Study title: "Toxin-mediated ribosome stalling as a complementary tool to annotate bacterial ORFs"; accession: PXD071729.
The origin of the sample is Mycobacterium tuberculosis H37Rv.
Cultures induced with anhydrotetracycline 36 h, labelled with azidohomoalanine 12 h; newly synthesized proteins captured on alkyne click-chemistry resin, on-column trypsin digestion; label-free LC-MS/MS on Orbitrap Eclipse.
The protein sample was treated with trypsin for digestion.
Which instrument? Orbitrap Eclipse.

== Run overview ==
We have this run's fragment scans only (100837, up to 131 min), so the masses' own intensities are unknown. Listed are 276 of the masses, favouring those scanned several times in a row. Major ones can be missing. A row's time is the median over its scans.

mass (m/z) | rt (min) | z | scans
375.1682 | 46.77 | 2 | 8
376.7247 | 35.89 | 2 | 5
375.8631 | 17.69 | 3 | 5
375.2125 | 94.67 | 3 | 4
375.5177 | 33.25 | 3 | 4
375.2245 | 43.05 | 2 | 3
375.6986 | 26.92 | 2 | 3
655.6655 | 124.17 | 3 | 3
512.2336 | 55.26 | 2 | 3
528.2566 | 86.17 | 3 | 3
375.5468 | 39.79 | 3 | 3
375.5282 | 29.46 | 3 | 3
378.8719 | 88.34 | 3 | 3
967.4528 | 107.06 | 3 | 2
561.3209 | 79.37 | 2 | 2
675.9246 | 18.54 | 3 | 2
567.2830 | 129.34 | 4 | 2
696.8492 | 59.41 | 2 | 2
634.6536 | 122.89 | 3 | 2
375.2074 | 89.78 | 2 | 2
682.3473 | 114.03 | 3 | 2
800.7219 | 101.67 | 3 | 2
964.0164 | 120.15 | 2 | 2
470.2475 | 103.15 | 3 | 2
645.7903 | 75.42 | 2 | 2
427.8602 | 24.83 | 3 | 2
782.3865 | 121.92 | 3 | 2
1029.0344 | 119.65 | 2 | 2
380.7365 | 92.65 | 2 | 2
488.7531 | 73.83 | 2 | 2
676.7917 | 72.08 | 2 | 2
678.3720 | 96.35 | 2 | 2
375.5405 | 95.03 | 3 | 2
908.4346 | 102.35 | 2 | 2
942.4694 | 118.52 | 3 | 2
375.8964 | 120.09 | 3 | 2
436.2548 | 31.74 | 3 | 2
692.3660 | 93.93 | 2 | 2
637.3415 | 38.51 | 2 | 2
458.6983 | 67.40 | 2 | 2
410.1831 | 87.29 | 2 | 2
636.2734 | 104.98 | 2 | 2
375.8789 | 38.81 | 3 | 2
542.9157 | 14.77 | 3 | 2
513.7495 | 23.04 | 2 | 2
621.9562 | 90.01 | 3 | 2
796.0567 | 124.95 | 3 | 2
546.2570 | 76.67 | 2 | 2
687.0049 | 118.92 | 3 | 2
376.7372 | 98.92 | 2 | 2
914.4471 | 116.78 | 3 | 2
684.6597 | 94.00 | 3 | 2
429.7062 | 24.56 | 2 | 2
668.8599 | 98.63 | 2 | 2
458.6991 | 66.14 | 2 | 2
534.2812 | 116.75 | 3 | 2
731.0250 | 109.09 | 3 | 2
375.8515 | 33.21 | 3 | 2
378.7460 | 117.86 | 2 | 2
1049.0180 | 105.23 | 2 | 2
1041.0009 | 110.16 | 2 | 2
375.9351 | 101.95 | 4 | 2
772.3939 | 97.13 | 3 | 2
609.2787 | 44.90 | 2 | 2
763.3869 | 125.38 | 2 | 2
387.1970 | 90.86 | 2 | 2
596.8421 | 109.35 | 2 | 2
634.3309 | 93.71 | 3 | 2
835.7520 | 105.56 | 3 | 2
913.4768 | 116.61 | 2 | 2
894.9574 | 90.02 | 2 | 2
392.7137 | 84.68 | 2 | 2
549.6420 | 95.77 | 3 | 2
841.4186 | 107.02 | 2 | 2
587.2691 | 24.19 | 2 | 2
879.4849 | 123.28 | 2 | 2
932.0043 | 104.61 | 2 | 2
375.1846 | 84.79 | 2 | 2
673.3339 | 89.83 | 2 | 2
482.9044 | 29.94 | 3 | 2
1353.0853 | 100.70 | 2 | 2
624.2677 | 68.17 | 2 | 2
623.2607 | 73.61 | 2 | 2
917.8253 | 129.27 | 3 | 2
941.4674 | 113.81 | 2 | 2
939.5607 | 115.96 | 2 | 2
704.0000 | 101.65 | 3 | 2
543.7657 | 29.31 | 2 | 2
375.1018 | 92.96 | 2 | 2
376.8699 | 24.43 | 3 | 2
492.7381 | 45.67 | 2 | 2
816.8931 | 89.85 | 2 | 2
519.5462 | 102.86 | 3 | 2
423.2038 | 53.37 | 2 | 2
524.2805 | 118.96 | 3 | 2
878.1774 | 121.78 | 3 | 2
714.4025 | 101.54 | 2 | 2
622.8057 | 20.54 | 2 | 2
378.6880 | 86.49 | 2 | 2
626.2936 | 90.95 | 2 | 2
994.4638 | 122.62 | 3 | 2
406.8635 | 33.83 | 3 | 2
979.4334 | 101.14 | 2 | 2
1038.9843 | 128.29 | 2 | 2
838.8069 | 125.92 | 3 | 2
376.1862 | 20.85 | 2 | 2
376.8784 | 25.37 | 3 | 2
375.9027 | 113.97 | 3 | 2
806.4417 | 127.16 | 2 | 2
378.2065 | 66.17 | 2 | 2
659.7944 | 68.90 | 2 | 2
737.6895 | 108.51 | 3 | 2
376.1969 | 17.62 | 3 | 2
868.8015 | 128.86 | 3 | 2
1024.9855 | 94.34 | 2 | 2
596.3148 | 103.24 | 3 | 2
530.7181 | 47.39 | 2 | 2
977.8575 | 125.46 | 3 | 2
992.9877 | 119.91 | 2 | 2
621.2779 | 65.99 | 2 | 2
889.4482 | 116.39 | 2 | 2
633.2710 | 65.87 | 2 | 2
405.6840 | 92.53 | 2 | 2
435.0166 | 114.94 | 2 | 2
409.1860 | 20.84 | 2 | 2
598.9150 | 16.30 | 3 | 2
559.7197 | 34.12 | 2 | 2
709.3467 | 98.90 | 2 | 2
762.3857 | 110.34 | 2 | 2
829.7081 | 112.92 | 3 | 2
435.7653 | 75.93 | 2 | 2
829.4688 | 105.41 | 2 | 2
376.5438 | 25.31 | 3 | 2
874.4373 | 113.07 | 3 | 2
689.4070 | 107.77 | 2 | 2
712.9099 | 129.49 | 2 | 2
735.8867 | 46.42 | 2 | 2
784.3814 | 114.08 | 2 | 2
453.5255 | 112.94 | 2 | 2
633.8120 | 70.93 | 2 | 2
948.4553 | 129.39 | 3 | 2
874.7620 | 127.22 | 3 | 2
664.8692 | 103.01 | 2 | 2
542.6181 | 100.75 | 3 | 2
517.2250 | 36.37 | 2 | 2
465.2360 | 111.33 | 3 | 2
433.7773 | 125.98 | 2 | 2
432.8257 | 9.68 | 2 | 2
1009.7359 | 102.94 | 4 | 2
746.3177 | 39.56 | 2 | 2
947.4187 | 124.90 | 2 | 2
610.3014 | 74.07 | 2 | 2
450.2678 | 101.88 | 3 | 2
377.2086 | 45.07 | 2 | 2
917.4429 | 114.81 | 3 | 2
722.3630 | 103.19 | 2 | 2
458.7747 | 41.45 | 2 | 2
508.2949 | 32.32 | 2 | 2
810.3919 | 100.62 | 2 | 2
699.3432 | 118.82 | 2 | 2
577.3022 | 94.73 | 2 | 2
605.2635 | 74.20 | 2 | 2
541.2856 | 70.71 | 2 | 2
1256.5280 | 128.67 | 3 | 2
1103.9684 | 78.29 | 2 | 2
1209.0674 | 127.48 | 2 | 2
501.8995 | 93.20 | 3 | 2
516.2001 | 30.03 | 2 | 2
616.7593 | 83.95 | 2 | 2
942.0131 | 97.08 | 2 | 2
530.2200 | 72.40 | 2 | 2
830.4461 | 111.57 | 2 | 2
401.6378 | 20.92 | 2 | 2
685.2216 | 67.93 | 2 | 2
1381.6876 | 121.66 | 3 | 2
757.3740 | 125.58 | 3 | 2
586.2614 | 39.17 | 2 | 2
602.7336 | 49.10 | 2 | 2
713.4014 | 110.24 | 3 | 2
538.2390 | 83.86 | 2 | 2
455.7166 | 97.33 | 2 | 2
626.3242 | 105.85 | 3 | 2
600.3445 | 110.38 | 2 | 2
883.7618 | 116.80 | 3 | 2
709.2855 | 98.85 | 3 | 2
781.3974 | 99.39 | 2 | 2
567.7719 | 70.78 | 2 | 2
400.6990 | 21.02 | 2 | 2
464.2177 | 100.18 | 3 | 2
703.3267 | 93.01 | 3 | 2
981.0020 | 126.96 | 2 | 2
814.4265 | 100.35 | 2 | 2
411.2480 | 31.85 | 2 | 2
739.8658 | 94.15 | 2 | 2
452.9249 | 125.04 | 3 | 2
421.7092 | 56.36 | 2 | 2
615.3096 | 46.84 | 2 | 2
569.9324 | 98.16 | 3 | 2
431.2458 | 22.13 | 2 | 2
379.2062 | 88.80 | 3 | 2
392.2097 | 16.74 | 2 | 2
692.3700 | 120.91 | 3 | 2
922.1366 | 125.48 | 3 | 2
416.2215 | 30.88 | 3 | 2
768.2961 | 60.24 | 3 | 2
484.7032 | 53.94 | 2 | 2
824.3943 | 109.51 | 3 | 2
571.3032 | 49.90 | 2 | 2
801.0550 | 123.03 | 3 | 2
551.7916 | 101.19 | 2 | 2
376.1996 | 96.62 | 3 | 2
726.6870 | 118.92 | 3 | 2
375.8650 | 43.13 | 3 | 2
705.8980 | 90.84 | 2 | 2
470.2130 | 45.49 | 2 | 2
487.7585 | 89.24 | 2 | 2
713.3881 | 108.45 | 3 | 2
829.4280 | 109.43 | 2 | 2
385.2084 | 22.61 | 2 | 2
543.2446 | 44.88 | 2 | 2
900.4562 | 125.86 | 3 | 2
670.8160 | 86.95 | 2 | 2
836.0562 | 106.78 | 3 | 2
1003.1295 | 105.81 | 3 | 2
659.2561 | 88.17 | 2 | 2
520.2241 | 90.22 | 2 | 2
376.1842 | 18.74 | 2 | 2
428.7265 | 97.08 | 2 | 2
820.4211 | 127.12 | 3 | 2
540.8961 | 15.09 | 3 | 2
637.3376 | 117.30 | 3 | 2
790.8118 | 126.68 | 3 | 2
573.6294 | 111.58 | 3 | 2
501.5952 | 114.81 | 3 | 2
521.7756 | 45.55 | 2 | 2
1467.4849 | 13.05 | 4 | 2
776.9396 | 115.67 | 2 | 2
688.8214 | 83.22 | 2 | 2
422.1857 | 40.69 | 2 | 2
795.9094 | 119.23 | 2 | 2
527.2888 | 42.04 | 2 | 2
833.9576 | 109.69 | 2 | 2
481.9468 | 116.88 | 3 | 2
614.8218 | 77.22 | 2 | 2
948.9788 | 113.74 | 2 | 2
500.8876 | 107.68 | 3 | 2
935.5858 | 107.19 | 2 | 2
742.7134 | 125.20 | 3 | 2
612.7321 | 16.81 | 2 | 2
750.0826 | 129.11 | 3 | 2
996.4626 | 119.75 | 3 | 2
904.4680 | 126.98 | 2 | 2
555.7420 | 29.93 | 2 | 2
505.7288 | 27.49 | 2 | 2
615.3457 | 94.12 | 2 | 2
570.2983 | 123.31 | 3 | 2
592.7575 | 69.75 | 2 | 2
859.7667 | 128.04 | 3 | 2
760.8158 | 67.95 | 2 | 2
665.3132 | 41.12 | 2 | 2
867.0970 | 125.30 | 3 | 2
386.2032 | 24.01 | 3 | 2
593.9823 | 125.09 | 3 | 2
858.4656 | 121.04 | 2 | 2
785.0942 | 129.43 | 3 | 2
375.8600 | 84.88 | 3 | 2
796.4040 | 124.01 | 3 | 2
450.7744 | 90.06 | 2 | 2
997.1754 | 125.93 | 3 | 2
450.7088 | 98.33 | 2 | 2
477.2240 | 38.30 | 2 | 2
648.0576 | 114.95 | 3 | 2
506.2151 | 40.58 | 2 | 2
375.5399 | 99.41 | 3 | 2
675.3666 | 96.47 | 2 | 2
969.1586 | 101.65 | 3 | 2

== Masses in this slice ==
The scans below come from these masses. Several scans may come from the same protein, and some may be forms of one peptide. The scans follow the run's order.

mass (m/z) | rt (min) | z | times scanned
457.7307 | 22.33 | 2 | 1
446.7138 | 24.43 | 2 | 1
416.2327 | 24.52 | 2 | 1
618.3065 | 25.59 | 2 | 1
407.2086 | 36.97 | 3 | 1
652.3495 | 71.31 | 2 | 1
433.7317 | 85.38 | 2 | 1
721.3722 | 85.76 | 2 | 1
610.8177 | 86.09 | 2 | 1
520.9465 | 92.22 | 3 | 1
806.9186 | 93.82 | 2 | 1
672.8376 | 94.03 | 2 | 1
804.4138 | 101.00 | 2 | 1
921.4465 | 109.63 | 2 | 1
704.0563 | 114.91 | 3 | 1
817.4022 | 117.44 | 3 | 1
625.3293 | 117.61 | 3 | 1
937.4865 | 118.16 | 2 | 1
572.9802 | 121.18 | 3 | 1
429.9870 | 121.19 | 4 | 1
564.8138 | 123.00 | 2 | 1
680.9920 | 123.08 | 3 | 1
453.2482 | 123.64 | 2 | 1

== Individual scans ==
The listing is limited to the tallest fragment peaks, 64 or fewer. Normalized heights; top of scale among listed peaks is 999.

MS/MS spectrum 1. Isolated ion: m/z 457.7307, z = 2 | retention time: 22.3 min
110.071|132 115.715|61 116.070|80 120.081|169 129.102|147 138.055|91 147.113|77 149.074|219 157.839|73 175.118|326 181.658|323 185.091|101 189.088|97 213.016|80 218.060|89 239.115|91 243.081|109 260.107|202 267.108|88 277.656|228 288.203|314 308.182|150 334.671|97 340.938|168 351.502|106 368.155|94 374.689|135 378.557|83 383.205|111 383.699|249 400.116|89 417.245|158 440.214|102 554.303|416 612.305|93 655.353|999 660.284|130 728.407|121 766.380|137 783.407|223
Peak assignments: y1 175.12, y2 288.20, y3 417.25, y4 554.30, y4(2+) 277.66, y5 655.35, y6 783.41, b2 260.11, y6-NH3 766.38, y6-H2O(2+) 383.21, y6-NH3(2+) 383.70, b2-NH3 243.08, internal TH 239.12, internal HE 267.11, internal THE 368.16, imm. H 110.07
Top hit: MQTHEIR
ID confidence: almost certain
Source protein: Alanine--tRNA ligase (alaS, P9WFW7)

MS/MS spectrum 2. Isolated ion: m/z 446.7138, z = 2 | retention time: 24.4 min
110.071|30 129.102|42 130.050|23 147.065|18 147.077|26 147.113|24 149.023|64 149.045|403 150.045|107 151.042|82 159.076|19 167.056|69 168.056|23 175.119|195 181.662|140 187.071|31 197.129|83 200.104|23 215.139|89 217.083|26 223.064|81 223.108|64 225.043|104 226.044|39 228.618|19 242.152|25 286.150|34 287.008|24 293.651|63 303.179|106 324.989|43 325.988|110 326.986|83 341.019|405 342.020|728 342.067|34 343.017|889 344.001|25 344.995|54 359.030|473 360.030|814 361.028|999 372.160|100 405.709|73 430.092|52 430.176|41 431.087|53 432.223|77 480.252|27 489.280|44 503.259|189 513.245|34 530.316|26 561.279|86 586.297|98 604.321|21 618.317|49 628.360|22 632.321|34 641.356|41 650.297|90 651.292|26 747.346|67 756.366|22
Peak assignments: y1 175.12, y2 303.18, y3 432.22, y4 503.26, y5 650.30, y2-NH3 286.15, y5-CH4SO 586.30, b3-H2O 372.16, a2 215.14
Top hit: ELM[+15.9949]AEQR
ID confidence: highly likely
Source protein: Alanine--tRNA ligase (alaS, P9WFW7)

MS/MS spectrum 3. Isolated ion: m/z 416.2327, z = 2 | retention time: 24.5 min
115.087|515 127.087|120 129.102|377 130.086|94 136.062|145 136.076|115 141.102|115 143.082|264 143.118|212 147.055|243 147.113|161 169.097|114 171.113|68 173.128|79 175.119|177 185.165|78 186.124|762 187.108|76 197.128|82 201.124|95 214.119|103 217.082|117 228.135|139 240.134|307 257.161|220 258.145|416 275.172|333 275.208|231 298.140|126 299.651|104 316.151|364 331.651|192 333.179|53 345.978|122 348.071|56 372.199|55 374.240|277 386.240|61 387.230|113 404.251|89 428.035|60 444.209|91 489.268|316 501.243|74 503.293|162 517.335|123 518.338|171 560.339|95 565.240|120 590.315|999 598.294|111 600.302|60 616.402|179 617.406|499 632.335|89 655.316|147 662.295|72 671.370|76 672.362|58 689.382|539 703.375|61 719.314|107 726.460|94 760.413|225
Peak assignments: y1 147.11, y2 275.17, y3 374.24, y4 489.27, y5 590.32, y6 689.38, b2 143.08, y1-H2O 129.10, y1-NH3 130.09, y2-H2O 257.16, y2-NH3 258.15, y6-H2O 671.37, y6-NH3 672.36, y7-NH3(2+) 372.20, a2 115.09, internal VTD-H2O 298.14, internal VTD 316.15, internal TDVQ 444.21
Top hit: AAVTDVQK
ID confidence: almost certain
Source protein: Alanine--tRNA ligase (alaS, P9WFW7)

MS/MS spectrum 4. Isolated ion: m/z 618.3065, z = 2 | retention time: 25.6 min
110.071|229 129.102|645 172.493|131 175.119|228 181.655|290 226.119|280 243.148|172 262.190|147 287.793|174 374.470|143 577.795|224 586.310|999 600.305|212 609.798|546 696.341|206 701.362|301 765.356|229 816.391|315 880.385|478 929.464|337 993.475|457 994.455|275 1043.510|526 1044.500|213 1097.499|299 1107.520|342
Peak assignments: y1 175.12, y7 765.36, y8 880.39, y9 993.48, y10 1107.52, b2 243.15, y7-CH4SO 701.36, y8-CH4SO 816.39, b2-NH3 226.12, prec-CH4SO(2+) 586.31, prec-NH3(2+) 609.80
Top hit: KNIDTGM[+15.9949]GVER
ID confidence: almost certain
Source protein: Alanine--tRNA ligase (alaS, P9WFW7)

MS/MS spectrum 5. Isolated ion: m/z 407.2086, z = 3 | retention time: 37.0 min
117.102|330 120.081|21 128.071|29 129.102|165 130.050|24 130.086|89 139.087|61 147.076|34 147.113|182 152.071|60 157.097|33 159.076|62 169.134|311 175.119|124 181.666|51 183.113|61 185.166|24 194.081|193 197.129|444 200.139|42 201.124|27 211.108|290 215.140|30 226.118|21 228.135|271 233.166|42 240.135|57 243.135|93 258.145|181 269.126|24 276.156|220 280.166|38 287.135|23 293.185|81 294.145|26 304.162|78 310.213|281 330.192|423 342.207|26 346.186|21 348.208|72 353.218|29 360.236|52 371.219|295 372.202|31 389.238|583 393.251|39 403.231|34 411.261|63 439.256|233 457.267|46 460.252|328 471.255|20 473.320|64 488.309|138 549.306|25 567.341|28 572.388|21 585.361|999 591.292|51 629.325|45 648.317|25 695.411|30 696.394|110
Peak assignments: y1 175.12, y2 304.16, y3 403.23, y4 460.25, y5 591.29, y6 648.32, b4 471.26, b6 629.33, y2-NH3 287.14, b2-NH3 226.12
Top hit: KNIDTGMGVER
ID confidence: highly likely
Source protein: Alanine--tRNA ligase (alaS, P9WFW7)

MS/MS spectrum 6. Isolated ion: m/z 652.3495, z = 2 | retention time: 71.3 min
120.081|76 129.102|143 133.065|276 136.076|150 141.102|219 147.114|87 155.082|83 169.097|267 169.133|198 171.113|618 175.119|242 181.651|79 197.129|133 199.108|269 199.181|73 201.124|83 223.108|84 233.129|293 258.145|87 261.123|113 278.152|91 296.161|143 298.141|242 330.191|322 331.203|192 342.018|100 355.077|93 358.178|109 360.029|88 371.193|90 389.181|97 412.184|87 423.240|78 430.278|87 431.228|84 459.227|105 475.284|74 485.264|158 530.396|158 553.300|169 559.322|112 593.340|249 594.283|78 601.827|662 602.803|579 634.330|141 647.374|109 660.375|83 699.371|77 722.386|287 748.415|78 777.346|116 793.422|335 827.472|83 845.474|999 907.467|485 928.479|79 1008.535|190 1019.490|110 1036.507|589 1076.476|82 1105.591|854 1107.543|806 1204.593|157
Peak assignments: y1 147.11, y4 475.28, y6 647.37, y7 748.42, y8 845.47, y8(2+) 423.24, y9 1008.54, y10 1105.59, y10(2+) 553.30, y11(2+) 601.83, b2 199.11, b3 296.16, b4 459.23, y1-H2O 129.10, y2-NH3 258.15, y8-H2O 827.47, b3-H2O 278.15, a2 171.11, a4 431.23, internal PPY 358.18, internal PTAT 371.19, imm. Y 136.08
Top hit: TPPYPTATSIQK
ID confidence: almost certain
Source protein: Alanine--tRNA ligase (alaS, P9WFW7)
Probable second peptide in the scan: VPAENAEYVGVR/2 at m/z 652.34, with y1 175.12, b2 197.13, y4 430.28, y5 593.34, y6 722.39, y7 793.42, y8 907.47, y9 1036.51, y10 1107.54, y11 1204.59

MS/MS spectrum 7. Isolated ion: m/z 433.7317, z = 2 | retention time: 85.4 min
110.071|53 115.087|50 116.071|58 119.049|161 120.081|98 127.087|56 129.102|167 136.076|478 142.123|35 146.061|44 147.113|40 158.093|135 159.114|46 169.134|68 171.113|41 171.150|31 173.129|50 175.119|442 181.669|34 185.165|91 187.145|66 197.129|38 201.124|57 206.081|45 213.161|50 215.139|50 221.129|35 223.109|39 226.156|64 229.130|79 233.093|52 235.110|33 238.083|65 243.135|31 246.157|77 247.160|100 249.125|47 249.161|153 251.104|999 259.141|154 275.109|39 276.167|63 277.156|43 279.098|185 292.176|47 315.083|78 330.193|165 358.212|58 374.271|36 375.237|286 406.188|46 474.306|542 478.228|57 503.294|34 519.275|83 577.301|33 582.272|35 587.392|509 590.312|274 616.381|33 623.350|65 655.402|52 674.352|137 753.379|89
Peak assignments: y1 175.12, y3 406.19, y4 519.28, y5 590.31, y6 753.38, b2 277.16, y1-NH3 158.09, b2-H2O 259.14, a2 249.16, imm. Y 136.08
Top hit: LYALAC[+57.0215]R
ID confidence: highly likely
Source protein: Lon N-terminal domain-containing protein (Rv0434, P96280)

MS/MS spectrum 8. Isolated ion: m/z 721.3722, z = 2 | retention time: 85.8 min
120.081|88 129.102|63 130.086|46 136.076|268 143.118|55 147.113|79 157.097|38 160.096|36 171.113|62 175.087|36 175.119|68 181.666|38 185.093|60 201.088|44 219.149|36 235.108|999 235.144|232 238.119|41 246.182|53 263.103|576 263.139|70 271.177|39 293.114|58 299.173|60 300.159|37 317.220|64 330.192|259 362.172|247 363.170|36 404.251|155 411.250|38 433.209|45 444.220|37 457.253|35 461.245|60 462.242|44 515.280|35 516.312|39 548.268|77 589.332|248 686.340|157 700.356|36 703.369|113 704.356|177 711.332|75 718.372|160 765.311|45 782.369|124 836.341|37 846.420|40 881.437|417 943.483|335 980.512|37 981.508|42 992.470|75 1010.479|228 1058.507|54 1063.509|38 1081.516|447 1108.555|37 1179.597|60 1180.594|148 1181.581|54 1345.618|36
Peak assignments: y1 147.11, y5 548.27, y6 711.33, y7 782.37, y8 881.44, y9 980.51, y11 1108.56, y12 1179.60, b2 263.14, b10 981.51, y1-H2O 129.10, y1-NH3 130.09, b5-H2O 444.22, a2 235.14, internal VAGA 299.17, imm. Y 136.08
Top hit: YVAGAVVAYSNEAK
ID confidence: almost certain
Source protein: CinA-like protein (cinA, P9WPE3)
Probable second peptide in the scan: DFVAEYEGQSAVK/2 at m/z 721.84, with y2 246.18, b2 263.10, y3 317.22, b3 362.17, y4 404.25, b4 433.21, y6 589.33, y7 718.37, y9 1010.48, y10 1081.52, y11 1180.59

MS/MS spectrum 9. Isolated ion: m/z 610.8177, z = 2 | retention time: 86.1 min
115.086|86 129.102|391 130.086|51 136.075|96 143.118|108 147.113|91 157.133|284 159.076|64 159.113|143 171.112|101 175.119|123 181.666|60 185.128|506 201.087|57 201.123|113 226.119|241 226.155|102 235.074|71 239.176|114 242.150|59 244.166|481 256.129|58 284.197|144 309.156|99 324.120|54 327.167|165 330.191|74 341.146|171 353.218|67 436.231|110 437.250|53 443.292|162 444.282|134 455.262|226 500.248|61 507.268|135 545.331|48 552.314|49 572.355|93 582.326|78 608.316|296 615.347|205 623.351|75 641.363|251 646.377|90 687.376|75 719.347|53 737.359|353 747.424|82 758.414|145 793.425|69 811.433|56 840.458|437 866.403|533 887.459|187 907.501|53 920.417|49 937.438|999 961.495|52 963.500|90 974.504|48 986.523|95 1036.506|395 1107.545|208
Peak assignments: y1 175.12, y3 436.23, y4 507.27, y5 608.32, y6 737.36, y7 866.40, y8 937.44, y9 1036.51, y10 1107.55, b2 185.13, b3 284.20, y6-H2O 719.35, y8-NH3 920.42, a2 157.13, internal AV-CO 143.12, internal AV 171.11, internal AE 201.09, internal AVA 242.15
Top hit: IAVAEETAFNR
ID confidence: almost certain
Source protein: Alanine--tRNA ligase (alaS, P9WFW7)
Probable second peptide in the scan: SVKPASAPQDTTTSTIPK/3 at m/z 610.33, with y1 147.11, y2 244.17, y5 545.33, b7 641.36, y6 646.38, y7 747.42, y9 963.50

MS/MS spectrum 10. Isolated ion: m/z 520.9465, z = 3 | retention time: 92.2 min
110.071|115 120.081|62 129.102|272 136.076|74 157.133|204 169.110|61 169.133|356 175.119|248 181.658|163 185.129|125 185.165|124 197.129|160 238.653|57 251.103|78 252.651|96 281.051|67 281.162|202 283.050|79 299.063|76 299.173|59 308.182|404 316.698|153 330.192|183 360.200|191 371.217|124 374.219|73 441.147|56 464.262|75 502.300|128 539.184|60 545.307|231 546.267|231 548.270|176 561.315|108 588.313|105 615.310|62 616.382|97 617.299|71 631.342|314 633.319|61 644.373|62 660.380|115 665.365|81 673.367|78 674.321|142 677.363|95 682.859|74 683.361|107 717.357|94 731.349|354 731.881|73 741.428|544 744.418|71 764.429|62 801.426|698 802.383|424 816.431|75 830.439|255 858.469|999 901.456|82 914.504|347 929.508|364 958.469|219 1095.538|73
Peak assignments: y1 175.12, y3 360.20, y5 546.27, y6 617.30, y7 674.32, y8 731.35, y9 802.38, y10 901.46, y11 958.47, y12 1095.54, y12(2+) 548.27, y14(2+) 633.32, y15(2+) 682.86, b2 197.13, b7 660.38, b8-H2O 741.43, b8-H2O(2+) 371.22, a2 169.13, internal PVVAHG 561.32, imm. H 110.07, y15(2+) iso1 683.36
Top hit: VPVVAHGVAGGAGEGQR
ID confidence: almost certain
Source protein: Alanine--tRNA ligase (alaS, P9WFW7)
Probable second peptide in the scan: LAGGIEEVVR/2 at m/z 521.80, with b2 185.13, b4 299.17, y4 502.30, y5 631.34, y8 858.47, y9 929.51

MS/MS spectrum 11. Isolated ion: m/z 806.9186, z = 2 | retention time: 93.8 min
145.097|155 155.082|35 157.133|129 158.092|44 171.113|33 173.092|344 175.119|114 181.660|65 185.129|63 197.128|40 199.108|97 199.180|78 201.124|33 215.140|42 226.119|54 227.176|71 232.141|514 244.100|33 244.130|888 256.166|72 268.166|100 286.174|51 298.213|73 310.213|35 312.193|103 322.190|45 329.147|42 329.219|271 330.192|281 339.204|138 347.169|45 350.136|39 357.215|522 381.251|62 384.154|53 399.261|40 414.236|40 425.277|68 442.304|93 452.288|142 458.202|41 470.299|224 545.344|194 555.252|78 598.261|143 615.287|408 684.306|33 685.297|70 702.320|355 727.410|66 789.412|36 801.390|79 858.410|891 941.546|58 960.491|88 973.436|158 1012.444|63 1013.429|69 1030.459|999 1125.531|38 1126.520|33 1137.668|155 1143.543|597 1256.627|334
Peak assignments: y1 175.12, y2 232.14, y3 347.17, y6 615.29, y7 702.32, y8 801.39, y9 858.41, y10 973.44, y11 1030.46, y12 1143.54, y13 1256.63, b2 173.09, b3 244.13, b4 357.22, b5 470.30, y1-NH3 158.09, y6-NH3 598.26, y7-H2O 684.31, y7-NH3 685.30, y11-H2O 1012.44, y11-NH3 1013.43, y12-H2O 1125.53, y12-NH3 1126.52, b2-H2O 155.08, b3-H2O 226.12, b4-H2O 339.20, b5-H2O 452.29, a2 145.10, a4 329.22, a5 442.30, internal AI-CO 157.13, internal IG 171.11, internal AI 185.13, internal IL-CO 199.18, internal IL 227.18, internal AAI 256.17, internal AIL 298.21, internal GDGV 329.15, internal PGND 384.15
Top hit: TAAILIGDGVSPGNDGR
ID confidence: almost certain
Source protein: Alanine--tRNA ligase (alaS, P9WFW7)

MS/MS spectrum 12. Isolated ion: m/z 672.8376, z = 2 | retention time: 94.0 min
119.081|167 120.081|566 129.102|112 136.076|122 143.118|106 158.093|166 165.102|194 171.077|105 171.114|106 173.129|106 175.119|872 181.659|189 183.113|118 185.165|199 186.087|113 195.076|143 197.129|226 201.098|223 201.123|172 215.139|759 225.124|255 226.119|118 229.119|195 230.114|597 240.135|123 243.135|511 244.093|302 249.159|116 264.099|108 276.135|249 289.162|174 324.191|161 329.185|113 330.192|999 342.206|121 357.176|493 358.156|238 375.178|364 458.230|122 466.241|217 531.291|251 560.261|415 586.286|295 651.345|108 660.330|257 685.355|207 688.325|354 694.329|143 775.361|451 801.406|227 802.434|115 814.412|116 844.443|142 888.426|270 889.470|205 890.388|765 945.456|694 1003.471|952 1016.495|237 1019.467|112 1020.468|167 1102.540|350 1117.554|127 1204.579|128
Peak assignments: y1 175.12, y2 289.16, y4 531.29, y5 660.33, y6 775.36, y7 890.39, y8 1003.47, y9 1102.54, b2 243.14, b3 342.21, y1-NH3 158.09, b2-H2O 225.12, b3-H2O 324.19, a2 215.14, internal LEN 357.18
Top hit: ELVLDDELENR
ID confidence: almost certain
Source protein: CinA-like protein (cinA, P9WPE3)

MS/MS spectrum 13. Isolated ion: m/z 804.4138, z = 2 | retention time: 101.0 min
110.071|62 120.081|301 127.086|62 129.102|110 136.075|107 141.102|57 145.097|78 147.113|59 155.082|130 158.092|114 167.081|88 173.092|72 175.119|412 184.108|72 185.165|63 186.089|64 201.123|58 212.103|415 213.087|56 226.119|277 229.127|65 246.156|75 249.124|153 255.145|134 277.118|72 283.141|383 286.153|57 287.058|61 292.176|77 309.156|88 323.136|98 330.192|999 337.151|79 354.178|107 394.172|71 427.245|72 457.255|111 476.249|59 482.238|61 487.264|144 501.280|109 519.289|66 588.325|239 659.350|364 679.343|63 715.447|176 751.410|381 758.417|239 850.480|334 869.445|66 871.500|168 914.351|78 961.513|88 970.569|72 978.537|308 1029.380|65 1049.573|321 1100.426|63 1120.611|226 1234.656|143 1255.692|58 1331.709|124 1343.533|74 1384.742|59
Peak assignments: y1 175.12, y2 246.16, y6 751.41, y7 850.48, y8 978.54, y9 1049.57, y10 1120.61, y11 1234.66, y12 1331.71, b2 277.12, y1-NH3 158.09, y2-NH3 229.13, y8-NH3 961.51, a2 249.12, internal PNA 283.14, internal PNAA 354.18, internal PNAAQ 482.24, imm. F 120.08, imm. Y 136.08
Top hit: FEPNAAQVYTQLAR
ID confidence: almost certain
Source protein: CinA-like protein (cinA, P9WPE3)

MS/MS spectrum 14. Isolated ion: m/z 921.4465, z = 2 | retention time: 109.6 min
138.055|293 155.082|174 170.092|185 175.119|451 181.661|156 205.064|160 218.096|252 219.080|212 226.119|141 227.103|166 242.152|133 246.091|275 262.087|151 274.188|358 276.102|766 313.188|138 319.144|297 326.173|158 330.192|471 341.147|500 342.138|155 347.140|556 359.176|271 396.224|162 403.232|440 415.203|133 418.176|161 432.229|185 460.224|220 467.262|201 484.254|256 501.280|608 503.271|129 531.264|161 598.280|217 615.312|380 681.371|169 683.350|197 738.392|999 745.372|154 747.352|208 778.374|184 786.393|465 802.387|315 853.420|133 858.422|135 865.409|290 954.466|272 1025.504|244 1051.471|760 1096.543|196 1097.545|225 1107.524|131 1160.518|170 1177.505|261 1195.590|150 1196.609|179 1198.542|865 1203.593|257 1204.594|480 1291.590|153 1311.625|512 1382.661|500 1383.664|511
Peak assignments: y1 175.12, y2 274.19, y3 403.23, y5 615.31, y6 778.37, y7 865.41, y9 1051.47, y10 1198.54, y11 1311.63, y12 1382.66, b2 219.08, b3 276.10, b4 347.14, b5 460.22, b6 531.26, y5-NH3 598.28, b2-CH4SO 155.08, b5-CH4SO 396.22, b6-CH4SO 467.26, a4 319.14, a5 432.23, internal GAI 242.15, internal GAIA 313.19, y12 iso1 1383.66
Top hit: AM[+15.9949]GAIALFGESYPDEVR
ID confidence: highly likely
Source protein: Alanine--tRNA ligase (alaS, P9WFW7)
Probable second peptide in the scan: NMITGAAQM[+15.9949]DGAILVVAATDGPM[+15.9949]PQTR/3 at m/z 921.11, with b2 246.09, b3 359.18, y4 501.28, y6 745.37, y7 802.39, b12 1177.51

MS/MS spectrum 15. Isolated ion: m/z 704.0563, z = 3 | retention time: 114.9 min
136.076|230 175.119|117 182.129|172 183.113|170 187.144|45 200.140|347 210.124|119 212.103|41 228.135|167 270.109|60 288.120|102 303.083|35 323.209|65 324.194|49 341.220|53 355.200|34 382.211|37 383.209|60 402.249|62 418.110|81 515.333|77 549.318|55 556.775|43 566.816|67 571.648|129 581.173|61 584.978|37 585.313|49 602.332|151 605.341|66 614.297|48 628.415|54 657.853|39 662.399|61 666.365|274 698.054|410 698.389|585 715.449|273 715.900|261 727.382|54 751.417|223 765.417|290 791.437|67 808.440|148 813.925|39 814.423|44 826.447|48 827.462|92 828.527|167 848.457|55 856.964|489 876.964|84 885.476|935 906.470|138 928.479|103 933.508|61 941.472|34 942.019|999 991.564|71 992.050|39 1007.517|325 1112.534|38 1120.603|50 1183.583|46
Peak assignments: y1 175.12, y5 605.34, y10(2+) 566.82, y11(2+) 602.33, y12(2+) 666.37, y13(2+) 715.90, y14(2+) 751.42, y15(2+) 808.44, y16(2+) 856.96, y17(2+) 885.48, y18(2+) 942.02, b2 228.14, b3 341.22, y12-NH3(2+) 657.85, y16-NH3(2+) 848.46, y17-NH3(2+) 876.96, y18-NH3(2+) 933.51, b2-H2O 210.12, b3-H2O 323.21, b3-NH3 324.19, a2 200.14, prec-H2O(3+) 698.05, prec-NH3(3+) 698.39, internal PN 212.10, internal LGPN 382.21, imm. Y 136.08
Top hit: QVLGPNAVQAGSLNRPGYLR
ID confidence: almost certain
Source protein: Alanine--tRNA ligase (alaS, P9WFW7)
Probable second peptide in the scan: ADTLTDEINFLR/2 at m/z 704.36, with b3 288.12, y4 549.32, y5 662.40, y7 906.47, y8 1007.52, y9 1120.60

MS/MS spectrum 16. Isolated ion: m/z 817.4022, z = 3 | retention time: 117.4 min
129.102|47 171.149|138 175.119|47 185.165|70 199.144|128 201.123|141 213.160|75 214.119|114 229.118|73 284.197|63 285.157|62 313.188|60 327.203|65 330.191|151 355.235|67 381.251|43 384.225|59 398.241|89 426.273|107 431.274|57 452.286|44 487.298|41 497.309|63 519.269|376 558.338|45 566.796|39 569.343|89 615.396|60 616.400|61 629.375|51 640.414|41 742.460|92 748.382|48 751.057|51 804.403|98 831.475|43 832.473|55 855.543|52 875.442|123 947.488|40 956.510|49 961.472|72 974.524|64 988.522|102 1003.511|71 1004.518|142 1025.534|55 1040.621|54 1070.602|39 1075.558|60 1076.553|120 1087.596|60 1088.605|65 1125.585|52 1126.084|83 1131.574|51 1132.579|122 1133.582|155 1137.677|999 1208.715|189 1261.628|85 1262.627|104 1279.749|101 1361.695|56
Peak assignments: y1 175.12, y4 519.27, y7 804.40, y8 875.44, y9 988.52, y10 1087.60, b2 214.12, b3 313.19, b9 961.47, y10 iso1 1088.61
Top hit: VNVESGEFVEGDTVIAAVDPGW[+3.9949]R
ID confidence: about even
Source protein: Alanine--tRNA ligase (alaS, P9WFW7), if the peptide is right

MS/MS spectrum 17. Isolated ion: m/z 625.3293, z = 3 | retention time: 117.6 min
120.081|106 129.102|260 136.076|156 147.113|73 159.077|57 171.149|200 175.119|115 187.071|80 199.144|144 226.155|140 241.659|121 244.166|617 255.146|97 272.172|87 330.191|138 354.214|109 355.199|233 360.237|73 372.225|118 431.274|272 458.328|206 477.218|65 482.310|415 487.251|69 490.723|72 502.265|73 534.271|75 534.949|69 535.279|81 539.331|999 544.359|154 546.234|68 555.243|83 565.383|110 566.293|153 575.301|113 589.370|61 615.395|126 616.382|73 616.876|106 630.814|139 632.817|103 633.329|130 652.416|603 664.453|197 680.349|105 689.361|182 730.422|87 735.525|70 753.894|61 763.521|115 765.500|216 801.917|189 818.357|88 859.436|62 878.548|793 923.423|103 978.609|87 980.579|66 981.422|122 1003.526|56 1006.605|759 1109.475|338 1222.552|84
Peak assignments: y1 175.12, y2 272.17, y4 482.31, y4(2+) 241.66, y5 539.33, y6 652.42, y7 765.50, b2 187.07, b8 818.36, b9 981.42, b10 1109.48, b10(2+) 555.24, b11 1222.55, b15(2+) 801.92, y2-NH3 255.15, b10-H2O(2+) 546.23, a2 159.08, imm. Y 136.08
Top hit: GEGTTKEDYQILGPLPR
ID confidence: almost certain
Source protein: Alanine--tRNA ligase (alaS, P9WFW7)

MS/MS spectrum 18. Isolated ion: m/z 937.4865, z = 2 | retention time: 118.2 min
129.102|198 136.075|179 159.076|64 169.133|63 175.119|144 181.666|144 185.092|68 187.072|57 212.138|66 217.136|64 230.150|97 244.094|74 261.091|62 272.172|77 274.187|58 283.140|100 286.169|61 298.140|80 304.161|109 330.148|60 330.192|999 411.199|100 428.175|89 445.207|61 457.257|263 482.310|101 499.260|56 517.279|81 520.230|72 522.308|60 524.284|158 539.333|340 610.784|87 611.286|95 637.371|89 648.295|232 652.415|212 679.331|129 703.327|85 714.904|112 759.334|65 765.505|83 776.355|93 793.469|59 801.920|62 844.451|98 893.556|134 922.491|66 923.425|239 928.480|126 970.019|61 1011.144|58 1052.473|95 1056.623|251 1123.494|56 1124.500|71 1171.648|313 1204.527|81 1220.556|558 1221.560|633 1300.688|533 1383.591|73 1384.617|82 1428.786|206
The same neutral mass as scan 17, in a different charge state. Shared peaks include scan 17's b2, y1, y2, y4, y5, y6 and y7.
Peak assignments: y1 175.12, y2 272.17, y4 482.31, y5 539.33, y6 652.42, y7 765.51, y8 893.56, y9 1056.62, y10 1171.65, y11 1300.69, y12 1428.79, y12(2+) 714.90, y15(2+) 844.45, b2 187.07, b3 244.09, b7 703.33, y5-NH3 522.31, b5-H2O 428.18, a2 159.08, prec-H2O(2+) 928.48, imm. Y 136.08
Top hit: GEGTTKEDYQILGPLPR
ID confidence: almost certain
Source protein: Alanine--tRNA ligase (alaS, P9WFW7)
Probable second peptide in the scan: LMPGQGAIIGVGAMEYPAEFQGASEER/3 at m/z 936.78, with y2 304.16, y6 648.30, y7 776.36, y8 923.43, y9 1052.47, y11 1220.56

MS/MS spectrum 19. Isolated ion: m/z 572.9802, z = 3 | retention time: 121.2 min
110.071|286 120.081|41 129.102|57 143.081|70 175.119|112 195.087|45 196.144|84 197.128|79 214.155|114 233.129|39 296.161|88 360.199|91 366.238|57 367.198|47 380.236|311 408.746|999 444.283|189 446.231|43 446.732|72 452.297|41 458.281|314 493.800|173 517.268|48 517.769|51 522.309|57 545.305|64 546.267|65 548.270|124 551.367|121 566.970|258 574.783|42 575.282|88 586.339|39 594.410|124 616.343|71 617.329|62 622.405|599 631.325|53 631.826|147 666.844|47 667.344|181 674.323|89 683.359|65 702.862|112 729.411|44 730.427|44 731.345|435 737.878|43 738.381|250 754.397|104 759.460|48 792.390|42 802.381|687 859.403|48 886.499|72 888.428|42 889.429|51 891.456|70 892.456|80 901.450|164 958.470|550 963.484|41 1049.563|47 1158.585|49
Compared with scan 10, this peptide measures about 156.10 Da heavier. Shared peaks include that scan's y3, y5, y7, y8, y9, y10, y11 and y12(2+).
Peak assignments: y1 175.12, y3 360.20, y5 546.27, y7 674.32, y8 731.35, y9 802.38, y10 901.45, y11 958.47, y12(2+) 548.27, b4 452.30, b5 551.37, b6 622.41, b7 759.46, b7(2+) 380.24, b8(2+) 408.75, b9(2+) 458.28, b10(2+) 493.80, b11(2+) 522.31, b13(2+) 586.34, y13-H2O(2+) 574.78, b2-NH3(2+) 120.08, a6 594.41, internal HG 195.09, internal VP 197.13, imm. H 110.07
Top hit: RVPVVAHGVAGGAGEGQR
ID confidence: almost certain
Source protein: Alanine--tRNA ligase (alaS, P9WFW7)

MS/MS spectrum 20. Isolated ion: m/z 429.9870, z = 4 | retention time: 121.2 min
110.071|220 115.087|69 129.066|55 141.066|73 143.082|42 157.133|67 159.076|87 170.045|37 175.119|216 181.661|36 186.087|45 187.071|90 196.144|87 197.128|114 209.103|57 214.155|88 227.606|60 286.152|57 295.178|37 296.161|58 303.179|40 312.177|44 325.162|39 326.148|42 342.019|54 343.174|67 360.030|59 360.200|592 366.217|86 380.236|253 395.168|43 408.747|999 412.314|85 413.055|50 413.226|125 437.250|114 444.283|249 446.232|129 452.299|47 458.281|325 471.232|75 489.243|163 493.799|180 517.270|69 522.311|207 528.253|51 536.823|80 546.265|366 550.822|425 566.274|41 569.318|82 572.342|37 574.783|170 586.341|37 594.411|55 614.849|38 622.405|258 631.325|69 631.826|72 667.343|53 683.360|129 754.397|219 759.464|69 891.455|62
The same neutral mass as scan 19, in a different charge state and at about the same time. The peaks in common include that scan's b8(2+), b9(2+), b10(2+), b11(2+), b13(2+), y1, y3 and y5.
Peak assignments: y1 175.12, y2 303.18, y3 360.20, y4 489.24, y5 546.27, b4 452.30, b6 622.41, b7 759.46, b7(2+) 380.24, b8(2+) 408.75, b9(2+) 458.28, b10(2+) 493.80, b11(2+) 522.31, b12(2+) 550.82, b13(2+) 586.34, b14(2+) 614.85, y2-NH3 286.15, y3-NH3 343.17, y4-H2O 471.23, y5-H2O 528.25, y13-H2O(2+) 574.78, a6 594.41, internal AG 129.07, internal GE-CO 159.08, internal GQ 186.09, internal GE 187.07, internal VP 197.13, internal AH 209.10, imm. H 110.07
Top hit: RVPVVAHGVAGGAGEGQR
ID confidence: almost certain
Source protein: Alanine--tRNA ligase (alaS, P9WFW7)
Probable second peptide in the scan: QIAAALDAAHANGVTHR/4 at m/z 429.73, with y2 312.18, y3 413.23, y5 569.32, y6 683.36, y7 754.40, y8 891.46

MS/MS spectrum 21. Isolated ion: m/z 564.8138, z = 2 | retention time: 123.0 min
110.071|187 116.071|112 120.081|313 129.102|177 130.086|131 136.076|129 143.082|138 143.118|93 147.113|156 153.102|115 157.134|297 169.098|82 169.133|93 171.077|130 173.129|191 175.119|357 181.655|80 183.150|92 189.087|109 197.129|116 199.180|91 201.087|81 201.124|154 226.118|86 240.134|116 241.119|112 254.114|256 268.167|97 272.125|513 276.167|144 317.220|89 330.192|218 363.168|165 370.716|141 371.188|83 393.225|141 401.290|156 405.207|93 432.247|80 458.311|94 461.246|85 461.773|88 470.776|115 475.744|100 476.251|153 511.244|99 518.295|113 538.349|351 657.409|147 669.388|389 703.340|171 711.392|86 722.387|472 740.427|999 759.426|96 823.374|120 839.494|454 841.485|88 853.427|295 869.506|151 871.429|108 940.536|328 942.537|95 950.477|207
Peak assignments: y1 175.12, y3 401.29, y4 538.35, y5 669.39, y6 740.43, y6(2+) 370.72, y7 839.49, y8 940.54, y8(2+) 470.78, b2 189.09, y8-H2O(2+) 461.77, b2-H2O 171.08, b3-H2O 272.13, b4-H2O 371.19, imm. H 110.07
Top hit: STTVAMHLLR
ID confidence: almost certain
Source protein: CinA-like protein (cinA, P9WPE3)

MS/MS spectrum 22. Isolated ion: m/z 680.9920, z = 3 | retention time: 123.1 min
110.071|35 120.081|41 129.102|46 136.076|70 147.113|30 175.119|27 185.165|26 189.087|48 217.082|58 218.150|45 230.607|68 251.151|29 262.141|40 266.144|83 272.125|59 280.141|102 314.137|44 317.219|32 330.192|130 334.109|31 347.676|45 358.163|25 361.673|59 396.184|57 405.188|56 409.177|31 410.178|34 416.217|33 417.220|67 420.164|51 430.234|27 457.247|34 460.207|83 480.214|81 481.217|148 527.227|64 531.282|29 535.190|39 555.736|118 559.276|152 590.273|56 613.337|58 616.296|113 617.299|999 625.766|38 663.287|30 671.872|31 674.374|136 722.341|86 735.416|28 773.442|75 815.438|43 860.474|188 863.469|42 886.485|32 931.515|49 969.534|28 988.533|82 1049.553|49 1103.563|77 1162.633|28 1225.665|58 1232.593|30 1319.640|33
Peak assignments: y1 147.11, y2 218.15, y3 317.22, y6 674.37, y7 773.44, y8 860.47, y9 931.52, y10 988.53, y11 1103.56, y12 1232.59, y13 1319.64, y17(3+) 616.30, b4 460.21, b4(2+) 230.61, b5 559.28, b5(2+) 280.14, b6 722.34, b6(2+) 361.67, b7(2+) 405.19, b9(2+) 527.23, b10(2+) 555.74, y1-H2O 129.10, b3-H2O 314.14, b7-H2O(2+) 396.18, b12-H2O(2+) 625.77, a5 531.28, internal DEL 358.16, imm. H 110.07, imm. Y 136.08
Top hit: HGHQVYSEDGASVDELVAK
ID confidence: almost certain
Source protein: CinA-like protein (cinA, P9WPE3)

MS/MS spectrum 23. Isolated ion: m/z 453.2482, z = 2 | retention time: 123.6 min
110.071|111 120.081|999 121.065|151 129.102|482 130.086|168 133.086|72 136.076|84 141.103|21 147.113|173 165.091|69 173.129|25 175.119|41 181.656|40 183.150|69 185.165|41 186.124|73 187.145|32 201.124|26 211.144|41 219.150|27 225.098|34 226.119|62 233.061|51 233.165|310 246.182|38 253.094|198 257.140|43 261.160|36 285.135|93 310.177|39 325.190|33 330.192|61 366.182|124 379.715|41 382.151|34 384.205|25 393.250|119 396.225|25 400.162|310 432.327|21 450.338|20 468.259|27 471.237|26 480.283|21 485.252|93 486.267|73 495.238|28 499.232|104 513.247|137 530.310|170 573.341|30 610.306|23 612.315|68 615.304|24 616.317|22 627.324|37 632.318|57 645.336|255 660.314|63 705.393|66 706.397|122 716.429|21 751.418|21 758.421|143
Peak assignments: y1 147.11, y2 246.18, y3 393.25, y4 530.31, y5 645.34, y6 758.42, y6(2+) 379.72, b2 261.16, b4 513.25, b5 660.31, y1-H2O 129.10, y1-NH3 130.09, y5-H2O 627.32, b4-H2O 495.24, a2 233.17, a4 485.25, a5 632.32, internal DH-CO 225.10, internal DH 253.09, internal HF-CO 257.14, internal HF 285.14, internal HFV 384.21, internal DHF 400.16, internal DHFV 499.23, imm. H 110.07, imm. F 120.08
Top hit: FLDHFVK
ID confidence: almost certain
Source protein: Alanine--tRNA ligase (alaS, P9WFW7)

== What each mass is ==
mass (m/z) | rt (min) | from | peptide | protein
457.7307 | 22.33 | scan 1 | MQTHEIR | alaS
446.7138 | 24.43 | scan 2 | ELM[+15.9949]AEQR | alaS
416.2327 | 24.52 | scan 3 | AAVTDVQK | alaS
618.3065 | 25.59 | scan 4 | KNIDTGM[+15.9949]GVER | alaS
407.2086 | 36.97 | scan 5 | KNIDTGMGVER | alaS
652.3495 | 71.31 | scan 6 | TPPYPTATSIQK | alaS
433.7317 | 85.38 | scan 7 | LYALAC[+57.0215]R | Lon N-terminal domain-containing protein (P96280)
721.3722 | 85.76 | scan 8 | YVAGAVVAYSNEAK | cinA
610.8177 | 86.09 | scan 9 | IAVAEETAFNR | alaS
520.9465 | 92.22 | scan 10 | VPVVAHGVAGGAGEGQR | alaS
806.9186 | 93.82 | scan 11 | TAAILIGDGVSPGNDGR | alaS
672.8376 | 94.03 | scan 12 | ELVLDDELENR | cinA
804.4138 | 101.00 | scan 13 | FEPNAAQVYTQLAR | cinA
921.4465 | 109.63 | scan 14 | AM[+15.9949]GAIALFGESYPDEVR | alaS
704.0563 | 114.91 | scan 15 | QVLGPNAVQAGSLNRPGYLR | alaS
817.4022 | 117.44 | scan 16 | VNVESGEFVEGDTVIAAVDPGW[+3.9949]R (only a guess) | alaS, if the peptide is right
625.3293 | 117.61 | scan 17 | GEGTTKEDYQILGPLPR | alaS
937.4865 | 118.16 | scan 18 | GEGTTKEDYQILGPLPR | alaS
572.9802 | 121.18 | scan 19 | RVPVVAHGVAGGAGEGQR | alaS
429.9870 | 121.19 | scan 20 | RVPVVAHGVAGGAGEGQR | alaS
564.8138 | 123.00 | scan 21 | STTVAMHLLR | cinA
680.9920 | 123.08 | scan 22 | HGHQVYSEDGASVDELVAK | cinA
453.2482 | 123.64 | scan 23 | FLDHFVK | alaS

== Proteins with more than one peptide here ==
- Scans 1, 2, 3, 4, 5, 6, 9, 10, 11, 14, 15, 17, 18, 19, 20 and 23: 13 peptides of Alanine--tRNA ligase (alaS, P9WFW7). These scans cover residues 1-7, 10-16, 53-64, 209-236, 288-304, 357-367, 428-434, 486-503, 538-545, 596-615 and 658-674 of its 904 residues. Scan 16 may belong here too.
- Scans 8, 12, 13, 21 and 22: 5 peptides of CinA-like protein (cinA, P9WPE3). These scans cover residues 93-103, 242-255, 261-279, 310-323 and 411-420 of its 430 residues.